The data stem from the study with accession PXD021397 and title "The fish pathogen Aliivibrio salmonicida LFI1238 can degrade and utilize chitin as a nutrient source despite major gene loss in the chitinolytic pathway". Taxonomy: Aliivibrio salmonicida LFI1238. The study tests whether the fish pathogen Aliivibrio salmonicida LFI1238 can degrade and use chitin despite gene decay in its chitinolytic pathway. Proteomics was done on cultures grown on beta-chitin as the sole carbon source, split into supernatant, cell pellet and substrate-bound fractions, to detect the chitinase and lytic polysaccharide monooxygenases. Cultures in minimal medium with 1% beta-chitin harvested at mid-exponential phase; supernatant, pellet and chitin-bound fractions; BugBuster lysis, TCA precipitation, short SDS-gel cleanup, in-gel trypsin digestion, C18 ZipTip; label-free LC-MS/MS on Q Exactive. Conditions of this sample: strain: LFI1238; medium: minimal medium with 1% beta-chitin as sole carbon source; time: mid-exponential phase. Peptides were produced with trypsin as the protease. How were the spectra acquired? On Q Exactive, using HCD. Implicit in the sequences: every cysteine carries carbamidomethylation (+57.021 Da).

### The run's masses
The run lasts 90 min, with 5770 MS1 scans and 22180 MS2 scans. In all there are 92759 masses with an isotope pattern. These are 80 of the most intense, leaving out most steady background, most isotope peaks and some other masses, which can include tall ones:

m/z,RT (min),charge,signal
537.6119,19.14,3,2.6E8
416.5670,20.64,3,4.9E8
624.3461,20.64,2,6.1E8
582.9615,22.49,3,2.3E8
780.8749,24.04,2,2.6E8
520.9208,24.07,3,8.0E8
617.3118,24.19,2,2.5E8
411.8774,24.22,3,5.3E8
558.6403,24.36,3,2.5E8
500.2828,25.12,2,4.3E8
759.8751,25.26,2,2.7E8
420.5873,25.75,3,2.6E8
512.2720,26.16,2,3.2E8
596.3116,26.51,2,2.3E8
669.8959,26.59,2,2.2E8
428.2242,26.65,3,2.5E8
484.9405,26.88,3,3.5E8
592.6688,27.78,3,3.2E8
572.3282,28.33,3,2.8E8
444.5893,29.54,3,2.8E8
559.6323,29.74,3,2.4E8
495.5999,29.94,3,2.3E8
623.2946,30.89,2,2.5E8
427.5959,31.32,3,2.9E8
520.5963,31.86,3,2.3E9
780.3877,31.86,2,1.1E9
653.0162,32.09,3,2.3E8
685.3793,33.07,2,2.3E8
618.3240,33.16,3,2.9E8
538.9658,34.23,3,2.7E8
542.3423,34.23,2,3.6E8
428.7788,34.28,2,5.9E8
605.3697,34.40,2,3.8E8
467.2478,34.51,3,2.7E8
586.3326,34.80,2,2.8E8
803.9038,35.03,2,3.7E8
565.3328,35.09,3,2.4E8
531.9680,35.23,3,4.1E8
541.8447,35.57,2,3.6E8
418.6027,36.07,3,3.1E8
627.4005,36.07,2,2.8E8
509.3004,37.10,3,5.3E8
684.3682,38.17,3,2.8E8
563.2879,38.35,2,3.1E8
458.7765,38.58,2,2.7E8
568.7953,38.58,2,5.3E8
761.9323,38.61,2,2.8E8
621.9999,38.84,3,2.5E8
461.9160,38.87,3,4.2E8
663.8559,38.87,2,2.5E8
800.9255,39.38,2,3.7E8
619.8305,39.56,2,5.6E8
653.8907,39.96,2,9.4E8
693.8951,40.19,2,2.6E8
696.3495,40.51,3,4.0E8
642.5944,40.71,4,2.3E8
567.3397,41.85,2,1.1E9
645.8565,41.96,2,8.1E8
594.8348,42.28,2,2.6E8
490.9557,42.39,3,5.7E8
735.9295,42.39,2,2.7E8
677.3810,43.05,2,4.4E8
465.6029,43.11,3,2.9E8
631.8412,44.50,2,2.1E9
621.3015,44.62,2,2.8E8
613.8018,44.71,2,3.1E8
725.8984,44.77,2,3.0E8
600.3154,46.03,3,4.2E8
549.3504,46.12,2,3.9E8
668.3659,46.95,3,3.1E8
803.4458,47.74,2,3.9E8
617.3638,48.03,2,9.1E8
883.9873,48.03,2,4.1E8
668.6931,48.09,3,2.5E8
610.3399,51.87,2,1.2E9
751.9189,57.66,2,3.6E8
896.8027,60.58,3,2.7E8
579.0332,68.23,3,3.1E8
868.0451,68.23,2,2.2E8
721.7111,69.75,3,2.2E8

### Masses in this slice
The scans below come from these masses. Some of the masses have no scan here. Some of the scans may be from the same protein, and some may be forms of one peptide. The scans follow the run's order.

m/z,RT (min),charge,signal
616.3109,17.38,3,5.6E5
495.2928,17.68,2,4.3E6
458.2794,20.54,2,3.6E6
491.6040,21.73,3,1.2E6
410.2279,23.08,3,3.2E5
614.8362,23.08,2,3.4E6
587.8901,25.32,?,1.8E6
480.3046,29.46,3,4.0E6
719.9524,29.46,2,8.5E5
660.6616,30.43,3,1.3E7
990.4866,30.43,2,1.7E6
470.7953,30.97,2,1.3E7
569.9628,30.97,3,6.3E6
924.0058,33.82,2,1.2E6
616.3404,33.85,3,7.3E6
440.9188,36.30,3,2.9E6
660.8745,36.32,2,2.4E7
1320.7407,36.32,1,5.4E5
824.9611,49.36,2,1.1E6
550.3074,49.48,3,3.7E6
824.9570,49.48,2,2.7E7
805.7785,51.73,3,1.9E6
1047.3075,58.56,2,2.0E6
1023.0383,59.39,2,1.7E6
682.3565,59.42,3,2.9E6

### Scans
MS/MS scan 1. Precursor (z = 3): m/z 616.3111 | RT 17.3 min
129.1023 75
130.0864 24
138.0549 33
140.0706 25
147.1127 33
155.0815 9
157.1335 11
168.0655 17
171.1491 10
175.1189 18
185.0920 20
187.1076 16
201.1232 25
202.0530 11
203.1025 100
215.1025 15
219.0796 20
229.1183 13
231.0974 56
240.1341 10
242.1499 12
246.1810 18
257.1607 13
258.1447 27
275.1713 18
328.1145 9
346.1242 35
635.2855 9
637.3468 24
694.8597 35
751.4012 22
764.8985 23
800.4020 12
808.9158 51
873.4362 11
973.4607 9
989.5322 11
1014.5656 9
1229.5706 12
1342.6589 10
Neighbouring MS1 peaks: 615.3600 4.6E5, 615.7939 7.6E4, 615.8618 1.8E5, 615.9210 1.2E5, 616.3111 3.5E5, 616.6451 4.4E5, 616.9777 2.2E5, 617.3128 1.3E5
Rank 1: TEDIDTVSRGEQQIQK, good
Peaks accounted for: y1+ at 147.1127 | y2+ at 275.1713 | y11++ at 637.3468 | y12++ at 694.8597 | y13++ at 751.4012 | y14++ at 808.9158 | y15++ at 873.4362 | b2+ at 231.0974 | b3+ at 346.1242 | y1-H2O+ at 129.1023 | y1-NH3+ at 130.0864 | y2-H2O+ at 257.1607 | y2-NH3+ at 258.1447 | y14-NH3++ at 800.4020 | b3-H2O+ at 328.1145 | a2+ at 203.1025 | VS internal at 187.1076 | TV internal at 201.1232 | DI internal at 229.1183 | QI internal at 242.1499

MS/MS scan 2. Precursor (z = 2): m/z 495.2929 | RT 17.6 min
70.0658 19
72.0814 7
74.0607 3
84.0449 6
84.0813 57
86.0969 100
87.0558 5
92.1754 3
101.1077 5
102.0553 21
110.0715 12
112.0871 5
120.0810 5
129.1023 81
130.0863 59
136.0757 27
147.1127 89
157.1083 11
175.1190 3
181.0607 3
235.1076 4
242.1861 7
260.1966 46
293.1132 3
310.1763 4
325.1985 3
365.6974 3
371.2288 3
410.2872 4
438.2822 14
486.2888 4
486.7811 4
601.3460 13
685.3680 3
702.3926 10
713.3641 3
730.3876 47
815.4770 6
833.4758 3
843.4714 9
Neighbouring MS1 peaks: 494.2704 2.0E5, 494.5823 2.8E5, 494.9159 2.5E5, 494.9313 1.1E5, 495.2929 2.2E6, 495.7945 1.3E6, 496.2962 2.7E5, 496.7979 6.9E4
Rank 1: RPAIYELK, firm
Peaks accounted for: y1+ at 147.1127 | y2+ at 260.1966 | y7+ at 833.4758 | b3+ at 325.1985 | b4+ at 438.2822 | b5+ at 601.3460 | b6+ at 730.3876 | b6++ at 365.6974 | b7+ at 843.4714 | y1-H2O+ at 129.1023 | y1-NH3+ at 130.0863 | y2-H2O+ at 242.1861 | y3-H2O+ at 371.2288 | b6-NH3+ at 713.3641 | a4+ at 410.2872 | a6+ at 702.3926 | a7+ at 815.4770 | prec-H2O++ at 486.2888 | prec-NH3++ at 486.7811 | YE internal at 293.1132 | immonium P at 70.0658 | immonium E-H2O at 84.0449 | immonium K-NH3 at 84.0813 | immonium L/I at 86.0969 | immonium K at 101.1077 | immonium E at 102.0553 | immonium R-NH3 at 112.0871 | immonium Y at 136.0757

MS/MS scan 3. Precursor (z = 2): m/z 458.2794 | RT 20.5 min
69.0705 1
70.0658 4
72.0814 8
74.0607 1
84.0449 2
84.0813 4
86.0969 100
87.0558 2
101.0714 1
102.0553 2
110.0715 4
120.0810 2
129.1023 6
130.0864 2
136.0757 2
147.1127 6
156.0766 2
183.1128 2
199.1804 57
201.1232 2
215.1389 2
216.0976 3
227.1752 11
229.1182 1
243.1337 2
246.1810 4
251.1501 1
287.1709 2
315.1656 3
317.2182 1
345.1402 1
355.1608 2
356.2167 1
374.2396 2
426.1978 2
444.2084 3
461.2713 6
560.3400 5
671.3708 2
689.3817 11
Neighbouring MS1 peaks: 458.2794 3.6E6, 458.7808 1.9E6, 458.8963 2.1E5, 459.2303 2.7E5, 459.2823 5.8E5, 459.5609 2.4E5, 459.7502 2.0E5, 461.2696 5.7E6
Rank 1: LIEVSGAVK, firm
Peaks accounted for: y1+ at 147.1127 | y2+ at 246.1810 | y3+ at 317.2182 | y4+ at 374.2396 | y5+ at 461.2713 | y6+ at 560.3400 | y7+ at 689.3817 | b2+ at 227.1752 | b3+ at 356.2167 | y1-H2O+ at 129.1023 | y1-NH3+ at 130.0864 | y7-H2O+ at 671.3708 | a2+ at 199.1804 | EV-CO internal at 201.1232 | IE-CO internal at 215.1389 | SGA internal at 216.0976 | EV internal at 229.1182 | IE internal at 243.1337 | VSGA internal at 315.1656 | immonium V at 72.0814 | immonium E-H2O at 84.0449 | immonium K-NH3 at 84.0813 | immonium L/I at 86.0969 | immonium E at 102.0553

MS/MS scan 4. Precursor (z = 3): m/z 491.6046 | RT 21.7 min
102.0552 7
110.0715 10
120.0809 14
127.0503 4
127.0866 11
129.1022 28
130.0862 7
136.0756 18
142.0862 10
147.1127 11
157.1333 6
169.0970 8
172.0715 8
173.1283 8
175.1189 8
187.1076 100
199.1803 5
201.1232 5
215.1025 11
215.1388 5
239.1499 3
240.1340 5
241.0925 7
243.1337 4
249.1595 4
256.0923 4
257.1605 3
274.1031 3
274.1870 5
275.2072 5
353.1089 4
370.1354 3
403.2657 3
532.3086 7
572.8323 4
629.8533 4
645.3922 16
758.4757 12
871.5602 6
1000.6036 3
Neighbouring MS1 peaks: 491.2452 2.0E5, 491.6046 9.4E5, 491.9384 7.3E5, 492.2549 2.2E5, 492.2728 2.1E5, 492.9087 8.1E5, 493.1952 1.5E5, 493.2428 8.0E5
Rank 1: DVNGSELIIEQKK, firm
Peaks accounted for: y1+ at 147.1127 | y2+ at 275.2072 | y3+ at 403.2657 | y4+ at 532.3086 | y5+ at 645.3922 | y6+ at 758.4757 | y7+ at 871.5602 | y8+ at 1000.6036 | y10++ at 572.8323 | y11++ at 629.8533 | b2+ at 215.1025 | y1-H2O+ at 129.1022 | y1-NH3+ at 130.0862 | a2+ at 187.1076 | NG internal at 172.0715 | EL-CO internal at 215.1388 | EL internal at 243.1337 | GSE-H2O internal at 256.0923 | QK internal at 257.1605 | GSE internal at 274.1031 | immonium E at 102.0552

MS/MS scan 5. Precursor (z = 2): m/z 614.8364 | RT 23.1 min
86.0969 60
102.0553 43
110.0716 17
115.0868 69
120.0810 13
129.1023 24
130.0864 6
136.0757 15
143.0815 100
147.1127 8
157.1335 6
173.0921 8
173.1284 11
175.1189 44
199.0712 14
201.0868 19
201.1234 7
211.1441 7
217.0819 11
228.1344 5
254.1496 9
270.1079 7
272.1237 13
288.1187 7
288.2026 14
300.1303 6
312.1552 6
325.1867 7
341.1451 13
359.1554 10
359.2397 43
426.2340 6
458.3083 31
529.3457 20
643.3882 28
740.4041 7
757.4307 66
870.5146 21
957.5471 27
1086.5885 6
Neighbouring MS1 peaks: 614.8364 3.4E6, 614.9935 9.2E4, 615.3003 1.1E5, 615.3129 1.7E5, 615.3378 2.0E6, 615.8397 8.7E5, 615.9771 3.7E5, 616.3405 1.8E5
Rank 1: AAESLNNAVALR, firm
Peaks accounted for: y1+ at 175.1189 | y2+ at 288.2026 | y3+ at 359.2397 | y4+ at 458.3083 | y5+ at 529.3457 | y6+ at 643.3882 | y7+ at 757.4307 | y8+ at 870.5146 | y9+ at 957.5471 | y10+ at 1086.5885 | b2+ at 143.0815 | b3+ at 272.1237 | b4+ at 359.1554 | y7-NH3+ at 740.4041 | b4-H2O+ at 341.1451 | a2+ at 115.0868 | AE-CO internal at 173.0921 | SL-CO internal at 173.1284 | ES-H2O internal at 199.0712 | AE internal at 201.0868 | SL internal at 201.1234 | ES internal at 217.0819 | LN internal at 228.1344 | AES-H2O internal at 270.1079 | AES internal at 288.1187 | NNA internal at 300.1303 | immonium L/I at 86.0969 | immonium E at 102.0553

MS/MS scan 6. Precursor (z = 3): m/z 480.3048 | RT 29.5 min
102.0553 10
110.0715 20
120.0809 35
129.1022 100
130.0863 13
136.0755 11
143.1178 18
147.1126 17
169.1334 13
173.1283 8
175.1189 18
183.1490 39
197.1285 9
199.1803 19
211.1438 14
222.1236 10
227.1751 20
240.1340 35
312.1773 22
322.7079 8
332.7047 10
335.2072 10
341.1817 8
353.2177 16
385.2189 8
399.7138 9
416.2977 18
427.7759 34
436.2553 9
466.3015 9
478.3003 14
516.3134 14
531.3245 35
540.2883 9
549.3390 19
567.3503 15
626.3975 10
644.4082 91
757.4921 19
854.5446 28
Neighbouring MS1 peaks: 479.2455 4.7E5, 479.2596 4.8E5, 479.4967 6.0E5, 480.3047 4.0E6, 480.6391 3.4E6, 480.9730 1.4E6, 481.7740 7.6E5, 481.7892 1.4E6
Rank 1: EKLLTPIIDRLK, firm
Peaks accounted for: y1+ at 147.1126 | y3+ at 416.2977 | y4+ at 531.3245 | y5+ at 644.4082 | y5++ at 322.7079 | y6+ at 757.4921 | y7+ at 854.5446 | y7++ at 427.7759 | y8++ at 478.3003 | y1-H2O+ at 129.1022 | y1-NH3+ at 130.0863 | y5-H2O+ at 626.3975 | b2-H2O+ at 240.1340 | b3-H2O+ at 353.2177 | b4-H2O+ at 466.3015 | b5-H2O+ at 567.3503 | b6-H2O++ at 332.7047 | a1+ at 102.0553 | PI-CO internal at 183.1490 | LL-CO internal at 199.1803 | PI internal at 211.1438 | LL internal at 227.1751 | IDR internal at 385.2189

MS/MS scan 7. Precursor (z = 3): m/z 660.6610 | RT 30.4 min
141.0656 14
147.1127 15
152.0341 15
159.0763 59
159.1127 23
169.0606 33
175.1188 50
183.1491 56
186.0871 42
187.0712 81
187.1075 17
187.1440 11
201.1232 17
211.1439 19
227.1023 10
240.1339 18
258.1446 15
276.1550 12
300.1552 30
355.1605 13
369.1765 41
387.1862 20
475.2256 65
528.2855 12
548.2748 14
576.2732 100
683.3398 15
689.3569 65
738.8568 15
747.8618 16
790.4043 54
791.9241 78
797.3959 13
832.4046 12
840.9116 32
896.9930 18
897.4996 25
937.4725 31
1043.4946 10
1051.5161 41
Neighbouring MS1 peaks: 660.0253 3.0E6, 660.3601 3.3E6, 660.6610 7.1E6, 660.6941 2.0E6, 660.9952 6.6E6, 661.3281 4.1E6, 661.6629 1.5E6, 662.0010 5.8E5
Rank 1: DALSVEGEKNFTLTGQDR, firm
Peaks accounted for: y1+ at 175.1188 | y4+ at 475.2256 | y5+ at 576.2732 | y6+ at 689.3569 | y7+ at 790.4043 | y8+ at 937.4725 | y9+ at 1051.5161 | y12++ at 683.3398 | y13++ at 747.8618 | y14++ at 797.3959 | y15++ at 840.9116 | b2+ at 187.0712 | b3+ at 300.1552 | b4+ at 387.1862 | b10+ at 1043.4946 | y13-H2O++ at 738.8568 | y15-NH3++ at 832.4046 | b2-H2O+ at 169.0606 | b4-H2O+ at 369.1765 | a2+ at 159.0763 | SV-CO internal at 159.1127 | GQ internal at 186.0871 | SV internal at 187.1075 | LS internal at 201.1232 | EK-H2O internal at 240.1339 | EK internal at 258.1446

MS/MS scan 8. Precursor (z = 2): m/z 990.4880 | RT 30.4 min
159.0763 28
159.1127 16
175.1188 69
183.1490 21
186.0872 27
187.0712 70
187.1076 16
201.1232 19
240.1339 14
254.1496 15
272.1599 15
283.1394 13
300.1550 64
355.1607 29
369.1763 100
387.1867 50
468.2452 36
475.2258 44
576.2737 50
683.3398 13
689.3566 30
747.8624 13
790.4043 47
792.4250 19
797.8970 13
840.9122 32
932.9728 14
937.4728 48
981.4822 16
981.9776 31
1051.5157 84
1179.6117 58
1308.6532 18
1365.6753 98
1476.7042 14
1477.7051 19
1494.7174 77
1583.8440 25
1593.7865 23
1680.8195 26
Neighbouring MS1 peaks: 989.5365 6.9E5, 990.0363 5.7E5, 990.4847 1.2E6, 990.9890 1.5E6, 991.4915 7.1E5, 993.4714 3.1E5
Same neutral mass as scan 7, in a different charge state and at about the same time. The peaks in common include that scan's y5+, y6+, y7+, y8+, y9+, y12++, y13++ and y15++.
Rank 1: DALSVEGEKNFTLTGQDR, firm
Peaks accounted for: y1+ at 175.1188 | y4+ at 475.2258 | y5+ at 576.2737 | y6+ at 689.3566 | y7+ at 790.4043 | y8+ at 937.4728 | y9+ at 1051.5157 | y10+ at 1179.6117 | y11+ at 1308.6532 | y12+ at 1365.6753 | y12++ at 683.3398 | y13+ at 1494.7174 | y13++ at 747.8624 | y14+ at 1593.7865 | y15+ at 1680.8195 | y15++ at 840.9122 | y17++ at 932.9728 | b2+ at 187.0712 | b3+ at 300.1550 | b4+ at 387.1867 | y13-H2O+ at 1476.7042 | b4-H2O+ at 369.1763 | b5-H2O+ at 468.2452 | a2+ at 159.0763 | a3+ at 272.1599 | prec-H2O++ at 981.4822 | prec-NH3++ at 981.9776 | SV-CO internal at 159.1127 | GQ internal at 186.0872 | SV internal at 187.1076 | LS internal at 201.1232 | y13-H2O+ iso1 at 1477.7051

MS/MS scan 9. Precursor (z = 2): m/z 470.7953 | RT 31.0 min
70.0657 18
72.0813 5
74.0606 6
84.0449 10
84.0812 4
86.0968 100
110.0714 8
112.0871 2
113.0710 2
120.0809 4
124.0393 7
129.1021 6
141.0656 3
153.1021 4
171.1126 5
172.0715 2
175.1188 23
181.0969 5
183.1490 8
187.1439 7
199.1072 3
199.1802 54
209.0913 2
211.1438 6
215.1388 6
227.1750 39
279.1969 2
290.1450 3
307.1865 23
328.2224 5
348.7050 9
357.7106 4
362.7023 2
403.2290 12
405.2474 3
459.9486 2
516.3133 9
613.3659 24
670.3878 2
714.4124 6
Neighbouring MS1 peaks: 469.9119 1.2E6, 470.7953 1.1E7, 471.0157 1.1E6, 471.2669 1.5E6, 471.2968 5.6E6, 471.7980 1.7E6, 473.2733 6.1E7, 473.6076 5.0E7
Rank 1: LLTPIIDR, firm
Peaks accounted for: y1+ at 175.1188 | y2+ at 290.1450 | y3+ at 403.2290 | y4+ at 516.3133 | y5+ at 613.3659 | y5++ at 307.1865 | y6+ at 714.4124 | y6++ at 357.7106 | b2+ at 227.1750 | b3+ at 328.2224 | y6-H2O++ at 348.7050 | y7-H2O++ at 405.2474 | a2+ at 199.1802 | TP-CO internal at 171.1126 | TP-H2O internal at 181.0969 | PI-CO internal at 183.1490 | LT-CO internal at 187.1439 | TP internal at 199.1072 | PI internal at 211.1438 | LT internal at 215.1388 | immonium P at 70.0657 | immonium T at 74.0606 | immonium L/I at 86.0968 | immonium R-NH3 at 112.0871

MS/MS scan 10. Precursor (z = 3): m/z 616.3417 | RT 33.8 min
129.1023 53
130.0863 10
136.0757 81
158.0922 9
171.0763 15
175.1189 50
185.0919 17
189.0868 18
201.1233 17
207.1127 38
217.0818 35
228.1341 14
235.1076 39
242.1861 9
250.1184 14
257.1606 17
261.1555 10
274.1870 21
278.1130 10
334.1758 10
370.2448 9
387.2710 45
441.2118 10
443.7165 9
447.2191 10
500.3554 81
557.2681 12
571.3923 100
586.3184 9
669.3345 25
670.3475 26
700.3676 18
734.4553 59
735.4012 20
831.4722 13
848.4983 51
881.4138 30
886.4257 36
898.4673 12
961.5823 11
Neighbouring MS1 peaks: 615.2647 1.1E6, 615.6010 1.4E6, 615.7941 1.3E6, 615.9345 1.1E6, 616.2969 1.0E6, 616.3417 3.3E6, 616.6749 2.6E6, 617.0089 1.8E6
Rank 1: TDLKQNADLNYALIVR, firm
Peaks accounted for: y1+ at 175.1189 | y2+ at 274.1870 | y3+ at 387.2710 | y4+ at 500.3554 | y5+ at 571.3923 | y6+ at 734.4553 | y7+ at 848.4983 | y8+ at 961.5823 | b2+ at 217.0818 | b5+ at 586.3184 | b6+ at 700.3676 | b8+ at 886.4257 | b8++ at 443.7165 | y1-NH3+ at 158.0922 | y2-NH3+ at 257.1606 | y3-NH3+ at 370.2448 | y7-NH3+ at 831.4722 | a2+ at 189.0868 | YA-CO internal at 207.1127 | LN internal at 228.1341 | YA internal at 235.1076 | LK internal at 242.1861 | NY-CO internal at 250.1184 | NY internal at 278.1130 | immonium Y at 136.0757

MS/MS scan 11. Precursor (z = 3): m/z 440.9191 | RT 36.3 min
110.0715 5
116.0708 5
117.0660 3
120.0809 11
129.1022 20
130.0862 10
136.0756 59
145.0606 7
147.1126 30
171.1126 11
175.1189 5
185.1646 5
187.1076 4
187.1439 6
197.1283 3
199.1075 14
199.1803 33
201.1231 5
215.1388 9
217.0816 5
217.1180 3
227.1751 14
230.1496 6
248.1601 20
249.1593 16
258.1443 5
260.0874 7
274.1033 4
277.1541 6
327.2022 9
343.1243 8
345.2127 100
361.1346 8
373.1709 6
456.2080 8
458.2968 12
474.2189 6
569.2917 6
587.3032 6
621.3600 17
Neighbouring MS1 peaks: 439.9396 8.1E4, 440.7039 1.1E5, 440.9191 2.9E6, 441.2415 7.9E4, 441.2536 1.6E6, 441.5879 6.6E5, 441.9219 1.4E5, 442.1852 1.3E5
Rank 1: LLSGDTLYIPTK, firm
Peaks accounted for: y1+ at 147.1126 | y2+ at 248.1601 | y3+ at 345.2127 | y4+ at 458.2968 | y5+ at 621.3600 | b2+ at 227.1751 | b6+ at 587.3032 | y1-H2O+ at 129.1022 | y1-NH3+ at 130.0862 | y2-H2O+ at 230.1496 | y2-NH3++ at 116.0708 | y3-H2O+ at 327.2022 | b6-H2O+ at 569.2917 | a2+ at 199.1803 | SG-CO internal at 117.0660 | SG internal at 145.0606 | PT-CO internal at 171.1126 | TL-CO internal at 187.1439 | TL-H2O internal at 197.1283 | PT internal at 199.1075 | LS internal at 201.1231 | TL internal at 215.1388 | DT internal at 217.0816 | LY-CO internal at 249.1593 | LSG internal at 258.1443 | SGD internal at 260.0874 | GDT internal at 274.1033 | LY internal at 277.1541 | SGDT internal at 361.1346 | LSGD internal at 373.1709 | immonium Y at 136.0756

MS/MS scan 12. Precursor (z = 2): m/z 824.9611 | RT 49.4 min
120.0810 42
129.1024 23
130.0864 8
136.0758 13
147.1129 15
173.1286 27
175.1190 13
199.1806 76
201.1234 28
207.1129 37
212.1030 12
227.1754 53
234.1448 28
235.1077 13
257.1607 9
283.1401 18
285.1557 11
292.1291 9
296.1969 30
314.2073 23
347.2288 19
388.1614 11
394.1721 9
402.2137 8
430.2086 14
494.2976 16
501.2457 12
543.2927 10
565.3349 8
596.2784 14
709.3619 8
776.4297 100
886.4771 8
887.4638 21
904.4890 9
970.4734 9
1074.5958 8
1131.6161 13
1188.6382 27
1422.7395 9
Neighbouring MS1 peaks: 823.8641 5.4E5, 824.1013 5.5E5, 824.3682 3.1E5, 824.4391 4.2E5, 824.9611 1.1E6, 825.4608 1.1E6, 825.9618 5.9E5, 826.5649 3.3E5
Rank 1: LLSFGGGLQPNAFLSK, firm
Peaks accounted for: y1+ at 147.1129 | y2+ at 234.1448 | y3+ at 347.2288 | y4+ at 494.2976 | y5+ at 565.3349 | y7+ at 776.4297 | y8+ at 904.4890 | y10+ at 1074.5958 | y11+ at 1131.6161 | y12+ at 1188.6382 | y14+ at 1422.7395 | b2+ at 227.1754 | b3+ at 314.2073 | y1-H2O+ at 129.1024 | y1-NH3+ at 130.0864 | y8-H2O+ at 886.4771 | y8-NH3+ at 887.4638 | b3-H2O+ at 296.1969 | a2+ at 199.1806 | LS-CO internal at 173.1286 | LS internal at 201.1234 | SF-CO internal at 207.1129 | PN internal at 212.1030 | SF internal at 235.1077 | PNA internal at 283.1401 | GGGL internal at 285.1557 | SFG internal at 292.1291 | PNAF internal at 430.2086 | PNAFL internal at 543.2927 | immonium F at 120.0810

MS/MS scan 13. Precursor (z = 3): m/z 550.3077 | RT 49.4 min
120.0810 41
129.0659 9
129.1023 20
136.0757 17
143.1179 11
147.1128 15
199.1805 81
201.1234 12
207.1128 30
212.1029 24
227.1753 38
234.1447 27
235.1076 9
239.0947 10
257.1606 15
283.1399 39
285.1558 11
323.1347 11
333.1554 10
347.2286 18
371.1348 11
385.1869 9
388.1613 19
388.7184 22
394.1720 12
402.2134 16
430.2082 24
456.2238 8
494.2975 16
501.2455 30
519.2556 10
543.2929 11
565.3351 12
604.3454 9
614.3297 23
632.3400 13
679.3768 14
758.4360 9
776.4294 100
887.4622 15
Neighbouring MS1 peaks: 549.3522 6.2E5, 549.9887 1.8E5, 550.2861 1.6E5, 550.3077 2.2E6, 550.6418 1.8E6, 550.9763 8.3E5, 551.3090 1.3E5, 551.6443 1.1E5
Same neutral mass as scan 12, at another charge and at about the same time. Recurring here: scan 12's b2+, y1+, y2+, y3+, y4+, y5+ and y7+.
Rank 1: LLSFGGGLQPNAFLSK, firm
Peaks accounted for: y1+ at 147.1128 | y2+ at 234.1447 | y3+ at 347.2286 | y4+ at 494.2975 | y5+ at 565.3351 | y6+ at 679.3768 | y7+ at 776.4294 | y7++ at 388.7184 | b2+ at 227.1753 | b7+ at 632.3400 | y1-H2O+ at 129.1023 | y8-NH3+ at 887.4622 | b7-H2O+ at 614.3297 | a2+ at 199.1805 | a7+ at 604.3454 | LS internal at 201.1234 | SF-CO internal at 207.1128 | PN internal at 212.1029 | SF internal at 235.1076 | PNA internal at 283.1399 | GGGL internal at 285.1558 | NAF internal at 333.1554 | PNAF internal at 430.2082 | PNAFL internal at 543.2929 | immonium F at 120.0810

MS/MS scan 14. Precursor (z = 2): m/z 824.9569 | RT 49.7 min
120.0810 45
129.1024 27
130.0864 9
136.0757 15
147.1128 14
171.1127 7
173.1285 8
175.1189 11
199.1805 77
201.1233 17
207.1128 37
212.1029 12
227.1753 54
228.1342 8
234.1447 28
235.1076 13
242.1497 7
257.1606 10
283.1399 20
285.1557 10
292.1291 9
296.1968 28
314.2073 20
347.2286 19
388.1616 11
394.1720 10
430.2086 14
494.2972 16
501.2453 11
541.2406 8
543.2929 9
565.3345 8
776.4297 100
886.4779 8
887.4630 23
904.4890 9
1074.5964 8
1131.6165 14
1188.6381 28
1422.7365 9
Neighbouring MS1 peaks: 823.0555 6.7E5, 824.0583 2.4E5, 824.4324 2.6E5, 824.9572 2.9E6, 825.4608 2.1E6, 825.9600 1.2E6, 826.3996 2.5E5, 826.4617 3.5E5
Same neutral mass as scan 13, at another charge and at about the same time. Shared peaks include that scan's b2+, y1+, y2+, y3+, y4+, y5+ and y7+.
Rank 1: LLSFGGGLQPNAFLSK, firm
Peaks accounted for: y1+ at 147.1128 | y2+ at 234.1447 | y3+ at 347.2286 | y4+ at 494.2972 | y5+ at 565.3345 | y7+ at 776.4297 | y8+ at 904.4890 | y10+ at 1074.5964 | y11+ at 1131.6165 | y12+ at 1188.6381 | y14+ at 1422.7365 | b2+ at 227.1753 | b3+ at 314.2073 | y1-H2O+ at 129.1024 | y1-NH3+ at 130.0864 | y8-H2O+ at 886.4779 | y8-NH3+ at 887.4630 | b3-H2O+ at 296.1968 | a2+ at 199.1805 | GL internal at 171.1127 | LS-CO internal at 173.1285 | LS internal at 201.1233 | SF-CO internal at 207.1128 | PN internal at 212.1029 | GGL internal at 228.1342 | SF internal at 235.1076 | LQ internal at 242.1497 | PNA internal at 283.1399 | GGGL internal at 285.1557 | SFG internal at 292.1291 | PNAF internal at 430.2086 | PNAFL internal at 543.2929 | immonium F at 120.0810

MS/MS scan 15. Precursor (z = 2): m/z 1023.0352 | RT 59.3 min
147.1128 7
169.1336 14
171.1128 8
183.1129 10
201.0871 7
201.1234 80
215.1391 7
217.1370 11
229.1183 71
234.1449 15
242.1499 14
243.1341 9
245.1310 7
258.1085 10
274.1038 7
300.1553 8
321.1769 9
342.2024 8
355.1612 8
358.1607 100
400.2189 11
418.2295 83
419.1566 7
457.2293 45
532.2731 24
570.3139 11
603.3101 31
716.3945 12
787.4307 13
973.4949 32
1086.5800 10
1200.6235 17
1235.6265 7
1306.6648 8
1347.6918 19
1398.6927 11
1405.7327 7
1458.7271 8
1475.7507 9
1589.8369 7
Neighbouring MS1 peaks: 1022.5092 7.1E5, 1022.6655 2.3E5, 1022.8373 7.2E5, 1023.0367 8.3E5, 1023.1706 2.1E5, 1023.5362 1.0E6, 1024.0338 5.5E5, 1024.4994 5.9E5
Rank 1: DIEVLQFNLGEAIANPSSK, firm
Peaks accounted for: y1+ at 147.1128 | y2+ at 234.1449 | y3+ at 321.1769 | y4+ at 418.2295 | y5+ at 532.2731 | y6+ at 603.3101 | y7+ at 716.3945 | y8+ at 787.4307 | y10+ at 973.4949 | y11+ at 1086.5800 | y12+ at 1200.6235 | y13+ at 1347.6918 | y14+ at 1475.7507 | b2+ at 229.1183 | b3+ at 358.1607 | b4+ at 457.2293 | b5+ at 570.3139 | y4-H2O+ at 400.2189 | y14-NH3+ at 1458.7271 | a2+ at 201.1234 | LG internal at 171.1128 | EA internal at 201.0871 | IE-CO internal at 215.1391 | LQ internal at 242.1499 | IE internal at 243.1341 | GEA internal at 258.1085 | LGE internal at 300.1553 | IEV internal at 342.2024

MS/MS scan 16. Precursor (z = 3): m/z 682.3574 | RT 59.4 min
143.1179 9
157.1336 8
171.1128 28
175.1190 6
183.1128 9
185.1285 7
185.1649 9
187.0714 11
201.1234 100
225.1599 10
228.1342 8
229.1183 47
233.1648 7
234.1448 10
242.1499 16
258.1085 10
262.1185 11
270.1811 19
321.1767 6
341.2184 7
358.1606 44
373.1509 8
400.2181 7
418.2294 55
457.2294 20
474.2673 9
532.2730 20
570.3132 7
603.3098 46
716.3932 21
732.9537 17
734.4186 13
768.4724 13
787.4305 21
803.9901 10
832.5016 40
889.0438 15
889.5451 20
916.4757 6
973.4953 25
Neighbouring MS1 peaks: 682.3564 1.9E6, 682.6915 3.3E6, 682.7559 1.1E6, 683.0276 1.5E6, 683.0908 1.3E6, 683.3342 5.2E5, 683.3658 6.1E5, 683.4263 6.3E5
The same neutral mass as scan 15, in a different charge state and at about the same time. Recurring here: that scan's y2+, y3+, y4+, y5+, y6+, y7+, y8+ and y10+.
Rank 1: DIEVLQFNLGEAIANPSSK, firm
Peaks accounted for: y2+ at 234.1448 | y3+ at 321.1767 | y4+ at 418.2294 | y5+ at 532.2730 | y6+ at 603.3098 | y7+ at 716.3932 | y8+ at 787.4305 | y9+ at 916.4757 | y10+ at 973.4953 | b2+ at 229.1183 | b3+ at 358.1606 | b4+ at 457.2294 | b5+ at 570.3132 | y4-H2O+ at 400.2181 | a2+ at 201.1234 | LG-CO internal at 143.1179 | AI-CO internal at 157.1336 | LG internal at 171.1128 | AI internal at 185.1285 | GE internal at 187.0714 | NL internal at 228.1342 | LQ internal at 242.1499 | GEA internal at 258.1085 | FN internal at 262.1185 | VLQ internal at 341.2184

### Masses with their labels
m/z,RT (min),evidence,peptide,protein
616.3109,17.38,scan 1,TEDIDTVSRGEQQIQK,Periplasmic protein involved in polysaccharide export (B6EPI2)
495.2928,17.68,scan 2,RPAIYELK,Periplasmic protein involved in polysaccharide export (B6EPI2)
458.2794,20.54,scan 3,LIEVSGAVK,Periplasmic protein involved in polysaccharide export (B6EPI2)
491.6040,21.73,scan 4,DVNGSELIIEQKK,Periplasmic protein involved in polysaccharide export (B6EPI2)
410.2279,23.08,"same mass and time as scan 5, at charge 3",AAESLNNAVALR,Periplasmic protein involved in polysaccharide export (B6EPI2)
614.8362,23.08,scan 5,AAESLNNAVALR,Periplasmic protein involved in polysaccharide export (B6EPI2)
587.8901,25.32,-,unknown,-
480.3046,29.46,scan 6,EKLLTPIIDRLK,Periplasmic protein involved in polysaccharide export (B6EPI2)
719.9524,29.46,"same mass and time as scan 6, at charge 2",EKLLTPIIDRLK,Periplasmic protein involved in polysaccharide export (B6EPI2)
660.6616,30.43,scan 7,DALSVEGEKNFTLTGQDR,Periplasmic protein involved in polysaccharide export (B6EPI2)
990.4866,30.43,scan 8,DALSVEGEKNFTLTGQDR,Periplasmic protein involved in polysaccharide export (B6EPI2)
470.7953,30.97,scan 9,LLTPIIDR,Periplasmic protein involved in polysaccharide export (B6EPI2)
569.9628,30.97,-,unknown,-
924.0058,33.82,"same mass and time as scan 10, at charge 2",TDLKQNADLNYALIVR,Periplasmic protein involved in polysaccharide export (B6EPI2)
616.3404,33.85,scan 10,TDLKQNADLNYALIVR,Periplasmic protein involved in polysaccharide export (B6EPI2)
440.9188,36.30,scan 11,LLSGDTLYIPTK,Periplasmic protein involved in polysaccharide export (B6EPI2)
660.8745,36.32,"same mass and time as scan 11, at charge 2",LLSGDTLYIPTK,Periplasmic protein involved in polysaccharide export (B6EPI2)
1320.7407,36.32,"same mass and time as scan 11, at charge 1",LLSGDTLYIPTK,Periplasmic protein involved in polysaccharide export (B6EPI2)
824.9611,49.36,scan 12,LLSFGGGLQPNAFLSK,Periplasmic protein involved in polysaccharide export (B6EPI2)
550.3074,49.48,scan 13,LLSFGGGLQPNAFLSK,Periplasmic protein involved in polysaccharide export (B6EPI2)
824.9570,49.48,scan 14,LLSFGGGLQPNAFLSK,Periplasmic protein involved in polysaccharide export (B6EPI2)
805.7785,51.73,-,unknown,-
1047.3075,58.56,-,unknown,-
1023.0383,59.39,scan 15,DIEVLQFNLGEAIANPSSK,Periplasmic protein involved in polysaccharide export (B6EPI2)
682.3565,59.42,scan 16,DIEVLQFNLGEAIANPSSK,Periplasmic protein involved in polysaccharide export (B6EPI2)

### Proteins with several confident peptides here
- Scans 1, 2, 3, 4, 5, 6, 7, 8, 9, 10, 11, 12, 13, 14, 15 and 16: 12 peptides of Periplasmic protein involved in polysaccharide export (VSAL_I0277, B6EPI2). These scans cover residues 262-273, 285-292, 300-315, 354-365, 391-406, 413-431, 495-510, 513-524, 535-543, 581-593 and 598-615 of its 869 residues.